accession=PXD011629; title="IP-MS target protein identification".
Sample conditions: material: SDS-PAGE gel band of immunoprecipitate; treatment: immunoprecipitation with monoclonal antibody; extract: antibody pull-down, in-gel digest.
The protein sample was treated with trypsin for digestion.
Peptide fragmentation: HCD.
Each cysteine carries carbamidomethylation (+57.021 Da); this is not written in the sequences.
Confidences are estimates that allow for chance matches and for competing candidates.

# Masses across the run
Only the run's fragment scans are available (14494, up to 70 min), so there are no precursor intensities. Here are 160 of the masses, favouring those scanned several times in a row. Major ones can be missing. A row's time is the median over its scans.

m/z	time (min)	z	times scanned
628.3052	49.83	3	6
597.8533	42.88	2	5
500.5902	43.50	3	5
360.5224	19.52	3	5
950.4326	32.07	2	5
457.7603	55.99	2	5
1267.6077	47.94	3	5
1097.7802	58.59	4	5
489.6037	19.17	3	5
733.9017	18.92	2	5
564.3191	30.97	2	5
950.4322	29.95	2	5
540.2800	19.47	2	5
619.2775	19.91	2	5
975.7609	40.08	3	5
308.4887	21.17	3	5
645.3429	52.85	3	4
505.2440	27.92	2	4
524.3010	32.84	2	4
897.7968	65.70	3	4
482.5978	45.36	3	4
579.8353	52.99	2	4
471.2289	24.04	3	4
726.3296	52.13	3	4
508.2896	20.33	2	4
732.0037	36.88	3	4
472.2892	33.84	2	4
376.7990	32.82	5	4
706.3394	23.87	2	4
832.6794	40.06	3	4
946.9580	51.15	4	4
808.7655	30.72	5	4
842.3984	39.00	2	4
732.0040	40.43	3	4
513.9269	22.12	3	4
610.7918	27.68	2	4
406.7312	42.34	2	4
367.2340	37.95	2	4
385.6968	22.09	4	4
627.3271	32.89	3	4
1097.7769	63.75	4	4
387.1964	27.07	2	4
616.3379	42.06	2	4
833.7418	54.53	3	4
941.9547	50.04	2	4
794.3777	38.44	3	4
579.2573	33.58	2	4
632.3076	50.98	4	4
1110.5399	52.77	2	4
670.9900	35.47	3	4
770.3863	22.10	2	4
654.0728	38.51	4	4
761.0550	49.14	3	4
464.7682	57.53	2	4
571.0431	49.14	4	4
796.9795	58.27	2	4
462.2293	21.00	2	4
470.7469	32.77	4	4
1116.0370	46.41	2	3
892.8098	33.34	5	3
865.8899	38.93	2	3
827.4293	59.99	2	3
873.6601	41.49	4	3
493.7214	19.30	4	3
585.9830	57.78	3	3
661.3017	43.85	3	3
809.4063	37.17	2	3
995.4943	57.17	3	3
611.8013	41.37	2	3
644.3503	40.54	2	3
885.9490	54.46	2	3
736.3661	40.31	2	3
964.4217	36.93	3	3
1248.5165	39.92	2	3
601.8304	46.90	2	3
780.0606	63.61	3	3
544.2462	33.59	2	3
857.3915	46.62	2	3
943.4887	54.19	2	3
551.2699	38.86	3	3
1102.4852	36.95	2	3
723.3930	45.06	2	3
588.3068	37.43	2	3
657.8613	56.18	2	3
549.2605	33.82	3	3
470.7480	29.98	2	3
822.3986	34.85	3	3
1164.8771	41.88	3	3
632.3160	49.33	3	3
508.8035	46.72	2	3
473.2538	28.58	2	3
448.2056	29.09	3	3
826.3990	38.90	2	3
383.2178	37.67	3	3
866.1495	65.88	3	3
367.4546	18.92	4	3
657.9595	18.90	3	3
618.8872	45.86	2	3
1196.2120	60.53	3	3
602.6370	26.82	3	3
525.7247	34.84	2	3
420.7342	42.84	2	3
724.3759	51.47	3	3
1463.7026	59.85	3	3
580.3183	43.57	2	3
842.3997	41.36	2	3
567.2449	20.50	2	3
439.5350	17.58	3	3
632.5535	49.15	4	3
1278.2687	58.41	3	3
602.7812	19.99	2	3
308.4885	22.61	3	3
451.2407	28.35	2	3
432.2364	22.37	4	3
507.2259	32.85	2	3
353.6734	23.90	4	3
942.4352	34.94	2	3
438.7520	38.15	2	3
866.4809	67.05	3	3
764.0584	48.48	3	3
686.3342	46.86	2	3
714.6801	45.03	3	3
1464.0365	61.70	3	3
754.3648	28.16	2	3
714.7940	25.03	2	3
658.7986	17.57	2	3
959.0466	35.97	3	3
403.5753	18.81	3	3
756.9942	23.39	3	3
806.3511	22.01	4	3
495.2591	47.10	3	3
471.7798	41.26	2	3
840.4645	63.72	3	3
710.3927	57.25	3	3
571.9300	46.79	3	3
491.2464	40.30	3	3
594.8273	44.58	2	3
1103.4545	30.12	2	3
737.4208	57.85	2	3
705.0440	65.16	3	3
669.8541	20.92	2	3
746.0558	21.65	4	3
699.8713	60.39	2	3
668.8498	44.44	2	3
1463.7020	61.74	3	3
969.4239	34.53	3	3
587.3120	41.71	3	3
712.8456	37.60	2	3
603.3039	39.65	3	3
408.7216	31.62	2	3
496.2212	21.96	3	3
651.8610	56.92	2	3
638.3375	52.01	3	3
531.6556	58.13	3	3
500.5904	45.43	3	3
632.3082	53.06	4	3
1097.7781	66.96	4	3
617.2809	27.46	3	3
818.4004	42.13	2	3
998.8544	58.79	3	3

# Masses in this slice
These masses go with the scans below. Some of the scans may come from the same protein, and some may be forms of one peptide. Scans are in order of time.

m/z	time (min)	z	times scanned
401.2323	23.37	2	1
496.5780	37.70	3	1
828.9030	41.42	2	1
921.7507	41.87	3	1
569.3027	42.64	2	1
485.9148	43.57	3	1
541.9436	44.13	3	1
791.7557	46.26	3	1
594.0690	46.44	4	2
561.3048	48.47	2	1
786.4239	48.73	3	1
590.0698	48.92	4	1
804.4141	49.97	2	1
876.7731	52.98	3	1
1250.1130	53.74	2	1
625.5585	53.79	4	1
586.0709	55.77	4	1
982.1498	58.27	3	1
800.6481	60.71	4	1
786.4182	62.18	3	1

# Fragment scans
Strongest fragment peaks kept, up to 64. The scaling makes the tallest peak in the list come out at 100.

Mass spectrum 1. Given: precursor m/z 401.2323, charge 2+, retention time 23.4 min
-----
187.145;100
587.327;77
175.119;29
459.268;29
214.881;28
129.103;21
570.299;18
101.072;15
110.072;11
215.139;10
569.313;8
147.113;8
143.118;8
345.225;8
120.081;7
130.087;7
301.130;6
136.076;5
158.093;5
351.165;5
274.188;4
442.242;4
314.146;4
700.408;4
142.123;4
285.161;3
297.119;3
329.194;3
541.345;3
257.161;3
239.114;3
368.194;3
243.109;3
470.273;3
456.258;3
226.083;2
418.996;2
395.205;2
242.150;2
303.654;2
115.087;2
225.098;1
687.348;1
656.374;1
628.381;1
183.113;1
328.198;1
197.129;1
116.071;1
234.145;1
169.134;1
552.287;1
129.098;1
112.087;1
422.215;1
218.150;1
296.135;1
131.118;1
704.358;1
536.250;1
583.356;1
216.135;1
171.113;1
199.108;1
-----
Peaks accounted for: 175.119 is y1; 274.188 is y2; 345.225 is y3; 459.268 is y4; 587.327 is y5; 700.408 is y6; 215.139 is b2; 158.093 is y1-NH3; 257.161 is y2-NH3; 328.198 is y3-NH3; 442.242 is y4-NH3; 570.299 is y5-NH3; 197.129 is b2-H2O; 187.145 is a2; 143.118 is internal AV-CO; 171.113 is internal AV; 242.150 is internal LQ; 243.109 is internal QN; 314.146 is internal QNA; 101.072 is imm Q; 112.087 is imm R-NH3
Putative IDs: {"TLQNAVR": "high, 99%"}

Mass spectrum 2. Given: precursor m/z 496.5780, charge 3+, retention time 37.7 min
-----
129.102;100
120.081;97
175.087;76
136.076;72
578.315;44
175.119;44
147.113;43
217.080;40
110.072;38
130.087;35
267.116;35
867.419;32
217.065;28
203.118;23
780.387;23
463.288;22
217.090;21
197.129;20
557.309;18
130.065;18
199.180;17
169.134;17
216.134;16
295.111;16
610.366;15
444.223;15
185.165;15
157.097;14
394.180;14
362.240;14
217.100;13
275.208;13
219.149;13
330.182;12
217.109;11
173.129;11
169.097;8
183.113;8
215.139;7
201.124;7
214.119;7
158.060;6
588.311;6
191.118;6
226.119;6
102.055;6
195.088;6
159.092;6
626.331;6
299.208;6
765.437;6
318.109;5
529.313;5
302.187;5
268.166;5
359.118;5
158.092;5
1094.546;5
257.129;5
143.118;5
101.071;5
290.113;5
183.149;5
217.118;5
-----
Peaks accounted for: 147.113 is y1; 275.208 is y2; 362.240 is y3; 463.288 is y4; 578.315 is y5; 780.387 is y6; 867.419 is y7; 1094.546 is y10; 295.111 is b2; 394.180 is b3; 129.102 is y1-H2O; 130.087 is y1-NH3; 588.311 is y11-H2O^2; 330.182 is b3-CH4SO; 444.223 is b5-CH4SO; 557.309 is b6-CH4SO; 267.116 is a2; 214.119 is internal VGG; 120.081 is imm F; 159.092 is imm W
Putative IDs: {"M[+15.9949]FVGGLSW[+15.9949]DTSKK": "fairly high, 90%"}

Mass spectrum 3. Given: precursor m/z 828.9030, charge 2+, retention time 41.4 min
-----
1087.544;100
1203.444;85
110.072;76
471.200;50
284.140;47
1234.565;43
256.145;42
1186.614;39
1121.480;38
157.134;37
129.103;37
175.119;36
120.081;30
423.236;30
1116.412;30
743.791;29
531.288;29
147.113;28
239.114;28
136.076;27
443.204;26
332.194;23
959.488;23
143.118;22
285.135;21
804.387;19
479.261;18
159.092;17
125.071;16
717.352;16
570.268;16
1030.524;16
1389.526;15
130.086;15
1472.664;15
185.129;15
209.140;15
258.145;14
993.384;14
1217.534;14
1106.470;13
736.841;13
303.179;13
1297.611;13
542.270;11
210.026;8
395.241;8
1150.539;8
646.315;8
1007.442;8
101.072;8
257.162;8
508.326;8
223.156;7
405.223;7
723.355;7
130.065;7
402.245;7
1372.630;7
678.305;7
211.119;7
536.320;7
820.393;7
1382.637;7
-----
Peaks accounted for: 175.119 is y1; 723.355 is y5; 959.488 is y7; 1030.524 is y8; 1087.544 is y9; 1186.614 is y10; 471.200 is b4; 570.268 is b5; 443.204 is a4; 542.270 is a5; 820.393 is p-NH3^2; 110.072 is imm H; 120.081 is imm F; 159.092 is imm W
Putative IDs: {"ADFHVGAHVNTFWR": "fairly high, 90%"}

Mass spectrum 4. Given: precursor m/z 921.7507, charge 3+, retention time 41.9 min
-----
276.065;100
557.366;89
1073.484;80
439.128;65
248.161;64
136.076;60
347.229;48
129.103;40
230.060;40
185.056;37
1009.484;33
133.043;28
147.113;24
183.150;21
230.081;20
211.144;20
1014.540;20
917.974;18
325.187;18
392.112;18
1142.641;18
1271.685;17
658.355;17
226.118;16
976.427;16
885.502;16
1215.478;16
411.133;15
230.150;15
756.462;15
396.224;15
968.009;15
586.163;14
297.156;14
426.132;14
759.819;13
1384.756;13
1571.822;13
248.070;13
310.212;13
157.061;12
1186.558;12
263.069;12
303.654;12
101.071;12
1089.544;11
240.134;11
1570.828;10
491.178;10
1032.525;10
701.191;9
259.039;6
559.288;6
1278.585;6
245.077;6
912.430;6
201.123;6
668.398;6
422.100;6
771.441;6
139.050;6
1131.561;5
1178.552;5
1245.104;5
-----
Peaks accounted for: 147.113 is y1; 248.161 is y2; 347.229 is y3; 557.366 is y5; 756.462 is y7; 885.502 is y8; 1014.540 is y9; 1142.641 is y10; 1271.685 is y11; 1384.756 is y12; 1570.828 is y14; 917.974 is y16^2; 1089.544 is y19^2; 276.065 is b2; 439.128 is b3; 586.163 is b4; 701.191 is b5; 129.103 is y1-H2O; 230.150 is y2-H2O; 668.398 is y6-NH3; 133.043 is a1; 248.070 is a2; 411.133 is a3; 183.150 is internal PI-CO; 201.123 is internal VT; 211.144 is internal PI; 226.118 is internal QP; 245.077 is internal DE; 263.069 is internal M[+15.9949]D; 297.156 is internal AQP; 310.212 is internal PIV; 392.112 is internal M[+15.9949]DE; 426.132 is internal DYM[+15.9949]; 491.178 is internal M[+15.9949]DEV; 101.071 is imm Q; 136.076 is imm Y; 1571.822 is y14 iso1
Putative IDs: {"CDYM[+15.9949]DEVTYGELEKEEAQPIVTK": "high, 99%"}

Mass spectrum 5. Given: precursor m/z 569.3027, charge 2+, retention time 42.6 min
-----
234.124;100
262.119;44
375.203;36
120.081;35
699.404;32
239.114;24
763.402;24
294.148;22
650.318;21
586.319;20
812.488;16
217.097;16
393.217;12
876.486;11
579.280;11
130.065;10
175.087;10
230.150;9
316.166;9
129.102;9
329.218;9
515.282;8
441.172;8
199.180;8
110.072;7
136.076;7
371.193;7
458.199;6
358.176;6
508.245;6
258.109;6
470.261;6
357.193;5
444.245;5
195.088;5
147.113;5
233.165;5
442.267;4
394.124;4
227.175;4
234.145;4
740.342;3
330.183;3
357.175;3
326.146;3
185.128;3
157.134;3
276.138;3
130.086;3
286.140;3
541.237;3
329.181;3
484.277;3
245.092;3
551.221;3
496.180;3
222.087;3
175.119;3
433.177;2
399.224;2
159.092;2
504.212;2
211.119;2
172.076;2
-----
Peaks accounted for: 147.113 is y1; 294.148 is y2; 393.217 is y3; 508.245 is y4; 579.280 is y5; 650.318 is y6; 763.402 is y7; 876.486 is y8; 262.119 is b2; 375.203 is b3; 129.102 is y1-H2O; 130.086 is y1-NH3; 230.150 is y2-CH4SO; 276.138 is y2-H2O; 329.218 is y3-CH4SO; 444.245 is y4-CH4SO; 515.282 is y5-CH4SO; 586.319 is y6-CH4SO; 699.404 is y7-CH4SO; 812.488 is y8-CH4SO; 245.092 is b2-NH3; 357.193 is b3-H2O; 358.176 is b3-NH3; 234.124 is a2; 157.134 is internal LA-CO; 185.128 is internal LA; 199.180 is internal IL-CO; 227.175 is internal IL; 258.109 is internal AAD; 286.140 is internal ADV; 357.175 is internal AADV; 371.193 is internal LAAD; 433.177 is internal ADVM[+15.9949]; 120.081 is imm F
Putative IDs: {"NFILAADVM[+15.9949]K": "high, 99%"}

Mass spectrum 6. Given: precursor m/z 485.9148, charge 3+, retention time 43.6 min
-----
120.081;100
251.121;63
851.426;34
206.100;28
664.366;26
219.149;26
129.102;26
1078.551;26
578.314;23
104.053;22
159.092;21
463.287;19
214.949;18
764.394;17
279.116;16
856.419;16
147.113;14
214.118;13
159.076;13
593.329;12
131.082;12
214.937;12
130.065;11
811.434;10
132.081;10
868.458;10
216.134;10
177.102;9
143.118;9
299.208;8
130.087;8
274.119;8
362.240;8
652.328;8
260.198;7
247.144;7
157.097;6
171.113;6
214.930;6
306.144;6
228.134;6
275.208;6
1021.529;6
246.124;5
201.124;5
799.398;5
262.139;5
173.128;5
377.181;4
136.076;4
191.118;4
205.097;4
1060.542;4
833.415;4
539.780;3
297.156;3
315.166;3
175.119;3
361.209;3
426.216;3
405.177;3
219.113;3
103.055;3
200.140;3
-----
Relative to scan 2, the neutral mass is about 31.99 Da lighter. The peaks in common include scan 2's y1, y2, y3, y4 and y5.
Peaks accounted for: 147.113 is y1; 275.208 is y2; 362.240 is y3; 463.287 is y4; 578.314 is y5; 764.394 is y6; 851.426 is y7; 426.216 is y7^2; 1021.529 is y9; 1078.551 is y10; 539.780 is y10^2; 279.116 is b2; 129.102 is y1-H2O; 130.087 is y1-NH3; 833.415 is y7-H2O; 1060.542 is y10-H2O; 251.121 is a2; 143.118 is internal GL-CO; 157.097 is internal VG; 171.113 is internal GL; 173.128 is internal LS-CO; 201.124 is internal LS; 214.118 is internal VGG; 216.134 is internal SK; 219.149 is internal FV-CO; 228.134 is internal GGL; 246.124 is internal SW-CO; 247.144 is internal FV; 274.119 is internal SW; 315.166 is internal GGLS; 104.053 is imm M; 120.081 is imm F; 159.092 is imm W
Putative IDs: {"MFVGGLSWDTSKK": "high, 99%"}

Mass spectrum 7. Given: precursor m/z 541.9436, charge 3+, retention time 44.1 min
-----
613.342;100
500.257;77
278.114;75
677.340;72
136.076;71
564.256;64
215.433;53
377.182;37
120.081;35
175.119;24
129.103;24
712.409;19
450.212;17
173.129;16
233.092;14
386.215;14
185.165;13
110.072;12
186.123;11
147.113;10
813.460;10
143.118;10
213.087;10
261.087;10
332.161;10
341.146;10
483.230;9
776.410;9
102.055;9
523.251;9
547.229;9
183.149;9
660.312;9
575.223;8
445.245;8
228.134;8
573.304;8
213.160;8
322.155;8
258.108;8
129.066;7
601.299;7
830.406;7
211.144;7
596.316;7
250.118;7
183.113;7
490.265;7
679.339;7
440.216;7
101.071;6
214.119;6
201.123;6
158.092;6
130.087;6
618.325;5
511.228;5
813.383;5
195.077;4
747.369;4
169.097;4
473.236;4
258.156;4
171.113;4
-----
Peaks accounted for: 175.119 is y1; 322.155 is y2; 450.212 is y3; 564.256 is y4; 677.340 is y5; 776.410 is y6; 278.114 is b2; 377.182 is b3; 490.265 is b4; 618.325 is b6; 747.369 is b7; 158.092 is y1-NH3; 258.156 is y2-CH4SO; 386.215 is y3-CH4SO; 500.257 is y4-CH4SO; 547.229 is y4-NH3; 613.342 is y5-CH4SO; 660.312 is y5-NH3; 712.409 is y6-CH4SO; 813.460 is y7-CH4SO; 261.087 is b2-NH3; 473.236 is b4-NH3; 601.299 is b6-NH3; 830.406 is b8-H2O; 250.118 is a2; 129.066 is internal GA; 143.118 is internal LG-CO; 171.113 is internal LG; 173.129 is internal TV-CO; 183.113 is internal TV-H2O; 185.165 is internal VL-CO; 186.123 is internal NV-CO; 201.123 is internal TV; 213.160 is internal VL; 214.119 is internal NV; 228.134 is internal LN; 258.108 is internal GAE; 101.071 is imm Q; 102.055 is imm E; 136.076 is imm Y
Putative IDs: {"YNVLGAETVLNQM[+15.9949]R": "high, 99%"}

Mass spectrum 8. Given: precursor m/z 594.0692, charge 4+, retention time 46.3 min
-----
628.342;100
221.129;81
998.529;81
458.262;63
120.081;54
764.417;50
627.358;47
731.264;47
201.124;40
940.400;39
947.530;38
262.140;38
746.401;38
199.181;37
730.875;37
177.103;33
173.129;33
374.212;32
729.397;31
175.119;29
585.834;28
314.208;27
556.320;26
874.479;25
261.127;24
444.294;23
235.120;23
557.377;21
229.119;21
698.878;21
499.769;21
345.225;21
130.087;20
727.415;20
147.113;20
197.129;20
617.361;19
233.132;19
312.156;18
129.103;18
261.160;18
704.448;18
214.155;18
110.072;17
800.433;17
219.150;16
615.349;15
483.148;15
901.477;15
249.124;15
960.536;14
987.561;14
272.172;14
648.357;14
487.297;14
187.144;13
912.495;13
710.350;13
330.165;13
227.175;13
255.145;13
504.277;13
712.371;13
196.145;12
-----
Peaks accounted for: 175.119 is y1; 272.172 is y2; 556.320 is y5; 627.358 is y6; 764.417 is y7; 901.477 is y8; 998.529 is y9; 499.769 is y9^2; 730.875 is y13^2; 227.175 is b2; 374.212 is b3; 487.297 is b4; 615.349 is b5; 729.397 is b6; 800.433 is b7; 255.145 is y2-NH3; 698.878 is y13-CH4SO^2; 712.371 is b6-NH3; 199.181 is a2; 110.072 is imm H
Putative IDs: {"LLM[+15.9949]LQNALTTM[+15.9949]LPHHAGLNPR": "high, 99%"}
Likely interfering peptide: SILFVPTSAPR (2+, m/z 594.34): 201.124 is b2; 314.208 is b3; 628.342 is y6; 727.415 is y7; 874.479 is y8; 987.561 is y9

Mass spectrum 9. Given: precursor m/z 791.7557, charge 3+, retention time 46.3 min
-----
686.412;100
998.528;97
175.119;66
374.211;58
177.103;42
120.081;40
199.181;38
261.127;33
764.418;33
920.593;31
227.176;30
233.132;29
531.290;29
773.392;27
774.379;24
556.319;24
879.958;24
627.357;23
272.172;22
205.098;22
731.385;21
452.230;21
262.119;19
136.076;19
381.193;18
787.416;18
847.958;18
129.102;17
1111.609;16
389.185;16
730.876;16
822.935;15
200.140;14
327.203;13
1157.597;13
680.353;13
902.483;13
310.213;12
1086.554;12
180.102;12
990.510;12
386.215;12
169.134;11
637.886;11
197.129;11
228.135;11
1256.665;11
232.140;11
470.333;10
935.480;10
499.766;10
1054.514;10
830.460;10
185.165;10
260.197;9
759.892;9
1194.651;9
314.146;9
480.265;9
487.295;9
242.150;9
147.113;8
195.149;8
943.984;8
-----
Same neutral mass as scan 8, at another charge and at about the same time. Recurring here: scan 8's y1, y2, y5, y6, y7, y9, y9^2 and y13^2.
Peaks accounted for: 175.119 is y1; 272.172 is y2; 386.215 is y3; 556.319 is y5; 627.357 is y6; 764.418 is y7; 998.528 is y9; 499.766 is y9^2; 1111.609 is y10; 680.353 is y12^2; 730.876 is y13^2; 787.416 is y14^2; 822.935 is y15^2; 879.958 is y16^2; 943.984 is y17^2; 227.176 is b2; 374.211 is b3; 487.295 is b4; 1194.651 is y11-CH4SO; 847.958 is y16-CH4SO^2; 935.480 is y17-NH3^2; 310.213 is b3-CH4SO; 199.181 is a2; 233.132 is internal LM[+15.9949]-CO; 242.150 is internal LQ; 261.127 is internal LM[+15.9949]; 314.146 is internal QNA; 389.185 is internal M[+15.9949]LQ
Putative IDs: {"LLM[+15.9949]LQNALTTM[+15.9949]LPHHAGLNPR": "high, 99%"}
Likely interfering peptide: NLVVAGTSQLYVYR (2+, m/z 791.93): 228.135 is b2; 327.203 is b3; 1086.554 is y9; 1157.597 is y10; 1256.665 is y11

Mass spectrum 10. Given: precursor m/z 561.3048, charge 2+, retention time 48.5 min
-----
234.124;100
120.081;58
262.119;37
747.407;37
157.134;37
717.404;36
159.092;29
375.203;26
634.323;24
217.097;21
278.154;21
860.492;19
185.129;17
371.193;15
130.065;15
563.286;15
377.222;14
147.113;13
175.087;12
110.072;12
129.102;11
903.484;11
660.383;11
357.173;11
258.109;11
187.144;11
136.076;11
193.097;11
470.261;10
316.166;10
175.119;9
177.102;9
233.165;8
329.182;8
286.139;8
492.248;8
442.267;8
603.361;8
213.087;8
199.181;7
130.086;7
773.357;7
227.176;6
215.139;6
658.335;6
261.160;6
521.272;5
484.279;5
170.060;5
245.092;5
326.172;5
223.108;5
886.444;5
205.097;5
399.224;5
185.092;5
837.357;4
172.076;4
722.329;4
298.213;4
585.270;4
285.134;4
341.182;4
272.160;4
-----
Relative to scan 5, this peptide measures about 16.00 Da lighter. Shared peaks include scan 5's b2, b3 and y1. Moved by the same mass: scan 5's y2 to 278.154, y3 to 377.222, y4 to 492.248, y5 to 563.286, y6 to 634.323.
Peaks accounted for: 147.113 is y1; 278.154 is y2; 377.222 is y3; 492.248 is y4; 563.286 is y5; 634.323 is y6; 747.407 is y7; 860.492 is y8; 262.119 is b2; 375.203 is b3; 129.102 is y1-H2O; 130.086 is y1-NH3; 245.092 is b2-NH3; 234.124 is a2; 157.134 is internal LA-CO; 185.129 is internal LA; 199.181 is internal IL-CO; 227.176 is internal IL; 233.165 is internal FI-CO; 258.109 is internal AAD; 261.160 is internal FI; 286.139 is internal ADV; 298.213 is internal ILA; 371.193 is internal LAAD; 120.081 is imm F
Putative IDs: {"NFILAADVMK": "high, 99%"}
Likely interfering peptide: GYWGGPAFLR (2+, m/z 562.29): 175.119 is y1; 603.361 is y5; 660.383 is y6; 717.404 is y7; 903.484 is y8

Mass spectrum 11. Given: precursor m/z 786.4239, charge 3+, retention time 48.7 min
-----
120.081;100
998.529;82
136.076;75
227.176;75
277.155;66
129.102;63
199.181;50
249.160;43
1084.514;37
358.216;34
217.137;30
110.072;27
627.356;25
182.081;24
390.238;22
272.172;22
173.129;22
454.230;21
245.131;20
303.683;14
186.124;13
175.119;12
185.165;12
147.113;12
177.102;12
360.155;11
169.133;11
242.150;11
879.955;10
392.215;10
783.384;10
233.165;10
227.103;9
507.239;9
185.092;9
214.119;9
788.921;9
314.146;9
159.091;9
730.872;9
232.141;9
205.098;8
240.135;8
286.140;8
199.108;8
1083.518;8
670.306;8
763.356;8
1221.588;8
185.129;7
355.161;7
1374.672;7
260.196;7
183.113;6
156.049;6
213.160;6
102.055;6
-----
Compared with scan 9, this peptide measures about 16.00 Da lighter. The peaks in common include scan 9's b2, y1, y2, y6, y9, y13^2 and y16^2. Shifted by that mass: that scan's b3 to 358.216.
Peaks accounted for: 175.119 is y1; 272.172 is y2; 627.356 is y6; 998.529 is y9; 730.872 is y13^2; 879.955 is y16^2; 227.176 is b2; 358.216 is b3; 788.921 is b14-NH3^2; 199.181 is a2; 242.150 is internal AGL; 314.146 is internal QNA; 110.072 is imm H
Putative IDs: {"LLMLQNALTTM[+15.9949]LPHHAGLNPR": "fairly high, 90%"}

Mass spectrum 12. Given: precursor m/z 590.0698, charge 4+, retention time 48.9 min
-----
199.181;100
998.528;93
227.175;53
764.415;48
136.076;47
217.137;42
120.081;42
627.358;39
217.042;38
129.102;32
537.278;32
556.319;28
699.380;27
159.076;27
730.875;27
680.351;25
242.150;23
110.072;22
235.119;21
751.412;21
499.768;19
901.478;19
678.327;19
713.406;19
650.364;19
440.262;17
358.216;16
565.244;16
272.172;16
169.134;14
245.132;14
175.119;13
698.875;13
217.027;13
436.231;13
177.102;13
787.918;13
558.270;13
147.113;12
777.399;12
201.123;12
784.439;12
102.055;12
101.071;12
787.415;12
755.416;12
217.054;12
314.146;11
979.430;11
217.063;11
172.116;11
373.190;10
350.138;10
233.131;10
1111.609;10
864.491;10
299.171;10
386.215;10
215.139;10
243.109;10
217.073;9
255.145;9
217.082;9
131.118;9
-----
Same neutral mass as scan 11, in a different charge state and at about the same time. Shared peaks include scan 11's b2, b3, y1, y2, y6, y9 and y13^2.
Peaks accounted for: 175.119 is y1; 272.172 is y2; 386.215 is y3; 556.319 is y5; 627.358 is y6; 764.415 is y7; 901.478 is y8; 998.528 is y9; 499.768 is y9^2; 1111.609 is y10; 680.351 is y12^2; 730.875 is y13^2; 787.415 is y14^2; 227.175 is b2; 358.216 is b3; 713.406 is b6; 784.439 is b7; 255.145 is y2-NH3; 698.875 is y13-CH4SO^2; 755.416 is y14-CH4SO^2; 199.181 is a2; 215.139 is internal LT; 217.137 is internal LM-CO; 235.119 is internal PH; 242.150 is internal LQ; 243.109 is internal QN; 245.132 is internal LM; 299.171 is internal NAL; 314.146 is internal QNA; 350.138 is internal TTM[+15.9949]; 373.190 is internal MLQ; 101.071 is imm Q; 110.072 is imm H; 787.918 is y14^2 iso1
Putative IDs: {"LLMLQNALTTM[+15.9949]LPHHAGLNPR": "high, 99%"}

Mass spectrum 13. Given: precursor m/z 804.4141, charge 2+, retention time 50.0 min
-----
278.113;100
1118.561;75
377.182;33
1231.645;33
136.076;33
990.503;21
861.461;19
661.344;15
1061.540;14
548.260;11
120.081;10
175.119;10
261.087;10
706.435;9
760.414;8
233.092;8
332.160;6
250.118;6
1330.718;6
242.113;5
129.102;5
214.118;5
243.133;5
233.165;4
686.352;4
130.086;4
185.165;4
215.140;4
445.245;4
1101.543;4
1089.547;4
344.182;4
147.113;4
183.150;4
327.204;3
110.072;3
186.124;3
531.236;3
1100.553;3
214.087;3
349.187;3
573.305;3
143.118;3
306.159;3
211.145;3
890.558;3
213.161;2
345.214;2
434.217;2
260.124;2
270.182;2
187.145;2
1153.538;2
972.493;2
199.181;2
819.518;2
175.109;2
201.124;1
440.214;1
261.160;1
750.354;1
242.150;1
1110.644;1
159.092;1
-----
Compared with scan 7, the neutral mass is about 16.00 Da lighter. Recurring here: that scan's b2, b3 and y1. Moved by the same mass: scan 7's y2 to 306.159, y3 to 434.217, y4 to 548.260, y5 to 661.344, y6 to 760.414.
Peaks accounted for: 175.119 is y1; 306.159 is y2; 434.217 is y3; 548.260 is y4; 661.344 is y5; 760.414 is y6; 861.461 is y7; 990.503 is y8; 1061.540 is y9; 1118.561 is y10; 1231.645 is y11; 1330.718 is y12; 278.113 is b2; 377.182 is b3; 531.236 is y4-NH3; 972.493 is y8-H2O; 1100.553 is y10-H2O; 1101.543 is y10-NH3; 261.087 is b2-NH3; 250.118 is a2; 349.187 is a3; 185.165 is internal VL-CO; 186.124 is internal NV-CO; 201.124 is internal TV; 213.161 is internal VL; 214.118 is internal NV; 242.150 is internal LGA; 270.182 is internal VLG; 327.204 is internal NVL; 136.076 is imm Y
Putative IDs: {"YNVLGAETVLNQMR": "high, 99%"}

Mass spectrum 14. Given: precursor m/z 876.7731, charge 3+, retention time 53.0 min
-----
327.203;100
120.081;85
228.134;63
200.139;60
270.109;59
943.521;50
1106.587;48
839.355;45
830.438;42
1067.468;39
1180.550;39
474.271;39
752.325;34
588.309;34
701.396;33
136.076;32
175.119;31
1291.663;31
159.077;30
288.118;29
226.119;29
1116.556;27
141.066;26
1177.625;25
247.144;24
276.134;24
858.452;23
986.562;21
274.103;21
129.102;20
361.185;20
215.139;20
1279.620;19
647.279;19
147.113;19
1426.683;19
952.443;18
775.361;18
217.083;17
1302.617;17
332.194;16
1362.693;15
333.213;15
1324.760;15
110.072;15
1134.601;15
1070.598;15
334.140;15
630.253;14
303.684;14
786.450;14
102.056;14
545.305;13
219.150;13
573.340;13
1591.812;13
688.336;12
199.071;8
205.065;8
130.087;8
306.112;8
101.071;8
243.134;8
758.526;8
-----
Peaks accounted for: 147.113 is y1; 333.213 is y3; 858.452 is y7; 1134.601 is y9; 1591.812 is y13; 159.077 is b2; 288.118 is b3; 129.102 is y1-H2O; 130.087 is y1-NH3; 215.139 is y4-NH3^2; 1070.598 is y9-CH4SO; 141.066 is b2-H2O; 270.109 is b3-H2O; 306.112 is internal TGM[+15.9949]; 101.071 is imm Q; 102.056 is imm E; 110.072 is imm H; 120.081 is imm F; 136.076 is imm Y
Putative IDs: {"ASELTGM[+15.9949]AFIDTQLYIHQM[+15.9949]ISVK": "fairly high, 90%"}

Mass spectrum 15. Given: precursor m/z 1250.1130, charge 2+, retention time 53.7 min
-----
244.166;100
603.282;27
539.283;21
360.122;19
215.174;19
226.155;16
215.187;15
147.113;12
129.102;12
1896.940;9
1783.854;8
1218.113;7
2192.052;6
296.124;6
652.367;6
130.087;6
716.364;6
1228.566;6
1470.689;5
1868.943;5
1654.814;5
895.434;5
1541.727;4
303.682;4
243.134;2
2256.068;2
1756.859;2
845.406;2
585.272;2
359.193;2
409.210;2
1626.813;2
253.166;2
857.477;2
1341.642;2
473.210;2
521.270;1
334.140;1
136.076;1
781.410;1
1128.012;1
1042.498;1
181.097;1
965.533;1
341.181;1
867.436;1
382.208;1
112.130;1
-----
Peaks accounted for: 147.113 is y1; 244.166 is y2; 359.193 is y3; 603.282 is y5; 716.364 is y6; 845.406 is y7; 895.434 is b7; 1042.498 is b8; 1228.566 is b10; 1341.642 is b11; 1470.689 is b12; 1541.727 is b13; 1654.814 is b14; 1783.854 is b15; 1896.940 is b16; 2256.068 is b19; 129.102 is y1-H2O; 130.087 is y1-NH3; 226.155 is y2-H2O; 341.181 is y3-H2O; 539.283 is y5-CH4SO; 585.272 is y5-H2O; 652.367 is y6-CH4SO; 781.410 is y7-CH4SO; 965.533 is y9-CH4SO; 253.166 is b2-NH3; 382.208 is b3-NH3; 2192.052 is b19-CH4SO; 867.436 is a7; 1626.813 is a14; 1868.943 is a16; 1218.113 is p-CH4SO^2; 243.134 is internal EI; 334.140 is internal FGE; 360.122 is internal PM[+15.9949]D; 473.210 is internal LPM[+15.9949]D; 136.076 is imm Y
Putative IDs: {"IREYFGEFGEIEAIELPM[+15.9949]DPK": "high, 99%"}

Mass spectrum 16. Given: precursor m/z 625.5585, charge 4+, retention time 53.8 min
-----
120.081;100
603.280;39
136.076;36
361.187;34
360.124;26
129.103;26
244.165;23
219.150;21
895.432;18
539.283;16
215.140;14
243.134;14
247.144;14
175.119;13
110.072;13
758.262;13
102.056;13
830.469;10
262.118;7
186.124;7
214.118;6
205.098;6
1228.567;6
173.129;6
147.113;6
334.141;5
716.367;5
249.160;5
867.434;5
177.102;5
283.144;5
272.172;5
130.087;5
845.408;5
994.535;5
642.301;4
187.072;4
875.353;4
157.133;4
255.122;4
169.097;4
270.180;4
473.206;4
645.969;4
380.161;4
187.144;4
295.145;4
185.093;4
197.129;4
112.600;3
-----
The same neutral mass as scan 15, at another charge and at about the same time. Shared peaks include that scan's b7, b10, y1, y2, y5, y6 and y7.
Peaks accounted for: 147.113 is y1; 244.165 is y2; 603.280 is y5; 716.367 is y6; 845.408 is y7; 895.432 is b7; 1228.567 is b10; 129.103 is y1-H2O; 130.087 is y1-NH3; 539.283 is y5-CH4SO; 867.434 is a7; 177.102 is internal FG-CO; 187.072 is internal GE; 205.098 is internal FG; 215.140 is internal EI-CO; 243.134 is internal EI; 334.141 is internal FGE; 360.124 is internal PM[+15.9949]D; 473.206 is internal LPM[+15.9949]D; 102.056 is imm E; 120.081 is imm F; 136.076 is imm Y
Putative IDs: {"IREYFGEFGEIEAIELPM[+15.9949]DPK": "fairly high, 90%"}

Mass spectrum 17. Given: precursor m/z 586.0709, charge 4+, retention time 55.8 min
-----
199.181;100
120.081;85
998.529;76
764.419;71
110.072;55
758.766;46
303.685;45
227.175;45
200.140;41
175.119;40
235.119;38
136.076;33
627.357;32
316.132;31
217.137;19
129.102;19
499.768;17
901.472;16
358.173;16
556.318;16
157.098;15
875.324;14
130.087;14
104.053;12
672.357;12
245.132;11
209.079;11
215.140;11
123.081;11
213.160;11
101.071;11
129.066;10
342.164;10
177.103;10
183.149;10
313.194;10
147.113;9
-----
Compared with scan 11, the neutral mass is about 16.00 Da lighter. The peaks in common include that scan's b2, y1, y6 and y9.
Peaks accounted for: 175.119 is y1; 556.318 is y5; 627.357 is y6; 764.419 is y7; 901.472 is y8; 998.529 is y9; 499.768 is y9^2; 672.357 is y12^2; 227.175 is b2; 199.181 is a2; 129.066 is internal AG; 215.140 is internal LT; 217.137 is internal LM-CO; 235.119 is internal PH; 245.132 is internal LM; 101.071 is imm Q; 104.053 is imm M; 110.072 is imm H
Putative IDs: {"LLMLQNALTTMLPHHAGLNPR": "fairly high, 90%"}

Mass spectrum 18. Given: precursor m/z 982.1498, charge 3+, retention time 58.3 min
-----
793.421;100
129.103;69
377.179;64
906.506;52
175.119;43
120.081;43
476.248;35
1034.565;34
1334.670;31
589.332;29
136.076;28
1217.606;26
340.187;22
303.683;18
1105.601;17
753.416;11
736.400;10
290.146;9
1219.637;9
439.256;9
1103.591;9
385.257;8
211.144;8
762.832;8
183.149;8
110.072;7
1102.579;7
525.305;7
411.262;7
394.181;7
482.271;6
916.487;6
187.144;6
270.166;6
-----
Peaks accounted for: 175.119 is y1; 290.146 is y2; 377.179 is y3; 476.248 is y4; 589.332 is y5; 736.400 is y6; 793.421 is y7; 906.506 is y8; 1034.565 is y9; 1105.601 is y10; 1219.637 is y11; 1334.670 is y12; 525.305 is b5; 753.416 is b7; 916.487 is b8; 1102.579 is b10; 1217.606 is b11; 183.149 is internal PL-CO; 211.144 is internal PL; 340.187 is internal PLE; 394.181 is internal FM[+15.9949]V; 439.256 is internal PLEV; 120.081 is imm F; 136.076 is imm Y; 1103.591 is b10 iso1
Putative IDs: {"DAKPLEVYSVDFM[+15.9949]VDNAQLGFLVSDR": "high, 99%"}

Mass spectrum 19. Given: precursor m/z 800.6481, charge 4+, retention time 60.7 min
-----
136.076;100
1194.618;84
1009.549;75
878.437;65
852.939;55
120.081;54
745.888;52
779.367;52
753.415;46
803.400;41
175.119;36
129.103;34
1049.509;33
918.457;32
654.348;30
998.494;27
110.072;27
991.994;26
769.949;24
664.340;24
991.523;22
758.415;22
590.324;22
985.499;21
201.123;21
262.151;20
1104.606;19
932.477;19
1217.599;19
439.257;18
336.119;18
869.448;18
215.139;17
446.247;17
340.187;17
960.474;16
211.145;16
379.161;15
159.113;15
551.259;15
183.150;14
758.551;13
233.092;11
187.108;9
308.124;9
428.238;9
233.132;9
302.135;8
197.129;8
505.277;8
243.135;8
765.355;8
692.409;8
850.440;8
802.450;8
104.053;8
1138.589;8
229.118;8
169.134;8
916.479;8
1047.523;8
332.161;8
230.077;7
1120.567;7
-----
Relative to scan 18, the neutral mass is about 255.14 Da heavier. Shared peaks include scan 18's b7, b8, b11 and y1.
Peaks accounted for: 175.119 is y1; 446.247 is y3; 745.888 is y13^2; 803.400 is y14^2; 852.939 is y15^2; 918.457 is y16^2; 991.994 is y17^2; 1049.509 is y18^2; 654.348 is b6; 753.415 is b7; 916.479 is b8; 1217.599 is b11; 428.238 is y3-H2O; 1047.523 is y9-NH3; 985.499 is b9-H2O; 302.135 is internal SVD; 340.187 is internal PLE; 439.257 is internal PLEV; 104.053 is imm M; 120.081 is imm F; 136.076 is imm Y
Putative IDs: {"DAKPLEVYSVDFMVDNAQLGFLVSDRDR": "fairly high, 90%"}

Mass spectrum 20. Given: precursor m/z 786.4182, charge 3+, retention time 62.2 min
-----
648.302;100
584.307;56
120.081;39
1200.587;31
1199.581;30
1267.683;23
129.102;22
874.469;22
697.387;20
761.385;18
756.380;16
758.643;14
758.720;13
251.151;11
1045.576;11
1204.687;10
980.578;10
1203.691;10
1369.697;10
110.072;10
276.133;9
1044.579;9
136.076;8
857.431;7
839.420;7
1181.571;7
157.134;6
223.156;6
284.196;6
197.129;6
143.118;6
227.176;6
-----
Peaks accounted for: 276.133 is y4^2; 648.302 is y5; 761.385 is y6; 874.469 is y7; 1044.579 is y9; 251.151 is b2; 756.380 is b6; 857.431 is b7; 1199.581 is b11; 1369.697 is b13; 129.102 is y1-H2O; 584.307 is y5-CH4SO; 697.387 is y6-CH4SO; 980.578 is y9-CH4SO; 839.420 is b7-H2O; 1181.571 is b11-H2O; 223.156 is a2; 227.176 is internal LL; 284.196 is internal IGL; 110.072 is imm H; 120.081 is imm F; 1045.576 is y9 iso1; 1200.587 is b11 iso1
Putative IDs: {"HITWFATLDGGIGLLLPM[+15.9949]QEK picked at isotope +1": "high, 98%"}

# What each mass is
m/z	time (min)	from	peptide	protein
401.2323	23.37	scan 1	TLQNAVR	CPSF1
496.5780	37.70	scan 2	M[+15.9949]FVGGLSW[+15.9949]DTSKK	HNRNPAB
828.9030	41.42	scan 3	ADFHVGAHVNTFWR	CPSF1
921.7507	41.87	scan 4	CDYM[+15.9949]DEVTYGELEKEEAQPIVTK	HNRNPUL2
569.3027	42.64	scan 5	NFILAADVM[+15.9949]K	CPSF1
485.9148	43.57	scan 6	MFVGGLSWDTSKK	HNRNPAB
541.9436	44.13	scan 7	YNVLGAETVLNQM[+15.9949]R	HNRNPUL2
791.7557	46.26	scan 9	LLM[+15.9949]LQNALTTM[+15.9949]LPHHAGLNPR	CPSF1
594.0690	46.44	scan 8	LLM[+15.9949]LQNALTTM[+15.9949]LPHHAGLNPR	CPSF1
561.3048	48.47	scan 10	NFILAADVMK	CPSF1
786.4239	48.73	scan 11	LLMLQNALTTM[+15.9949]LPHHAGLNPR	CPSF1
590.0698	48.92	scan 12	LLMLQNALTTM[+15.9949]LPHHAGLNPR	CPSF1
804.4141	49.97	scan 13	YNVLGAETVLNQMR	HNRNPUL2
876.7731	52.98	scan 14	ASELTGM[+15.9949]AFIDTQLYIHQM[+15.9949]ISVK	CPSF1
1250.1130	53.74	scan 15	IREYFGEFGEIEAIELPM[+15.9949]DPK	HNRNPAB
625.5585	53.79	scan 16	IREYFGEFGEIEAIELPM[+15.9949]DPK	HNRNPAB
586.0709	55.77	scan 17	LLMLQNALTTMLPHHAGLNPR	CPSF1
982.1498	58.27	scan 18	DAKPLEVYSVDFM[+15.9949]VDNAQLGFLVSDR	CPSF1
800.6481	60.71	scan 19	DAKPLEVYSVDFMVDNAQLGFLVSDRDR	CPSF1
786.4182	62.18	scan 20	HITWFATLDGGIGLLLPM[+15.9949]QEK picked at isotope +1	CPSF1

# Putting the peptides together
- Scans 1, 3, 5, 8, 9, 10, 11, 12, 14, 17, 18, 19 and 20: 8 peptides of Cleavage and polyadenylation specificity factor subunit 1 (CPSF1, Q10570, Homo sapiens). These scans cover residues 1197-1229, 1249-1276, 1300-1313, 1334-1354, 1359-1379 and 1390-1396 of its 1443 residues.
- Scans 2, 6, 15 and 16: 2 peptides of Heterogeneous nuclear ribonucleoprotein A/B (HNRNPAB, Q99729, Homo sapiens). These scans cover residues 71-83 and 170-190 of its 332 residues.
- Scans 4, 7 and 13: 2 peptides of Heterogeneous nuclear ribonucleoprotein U-like protein 2 (HNRNPUL2, Q1KMD3, Homo sapiens). These scans cover residues 481-494 and 602-624 of its 747 residues.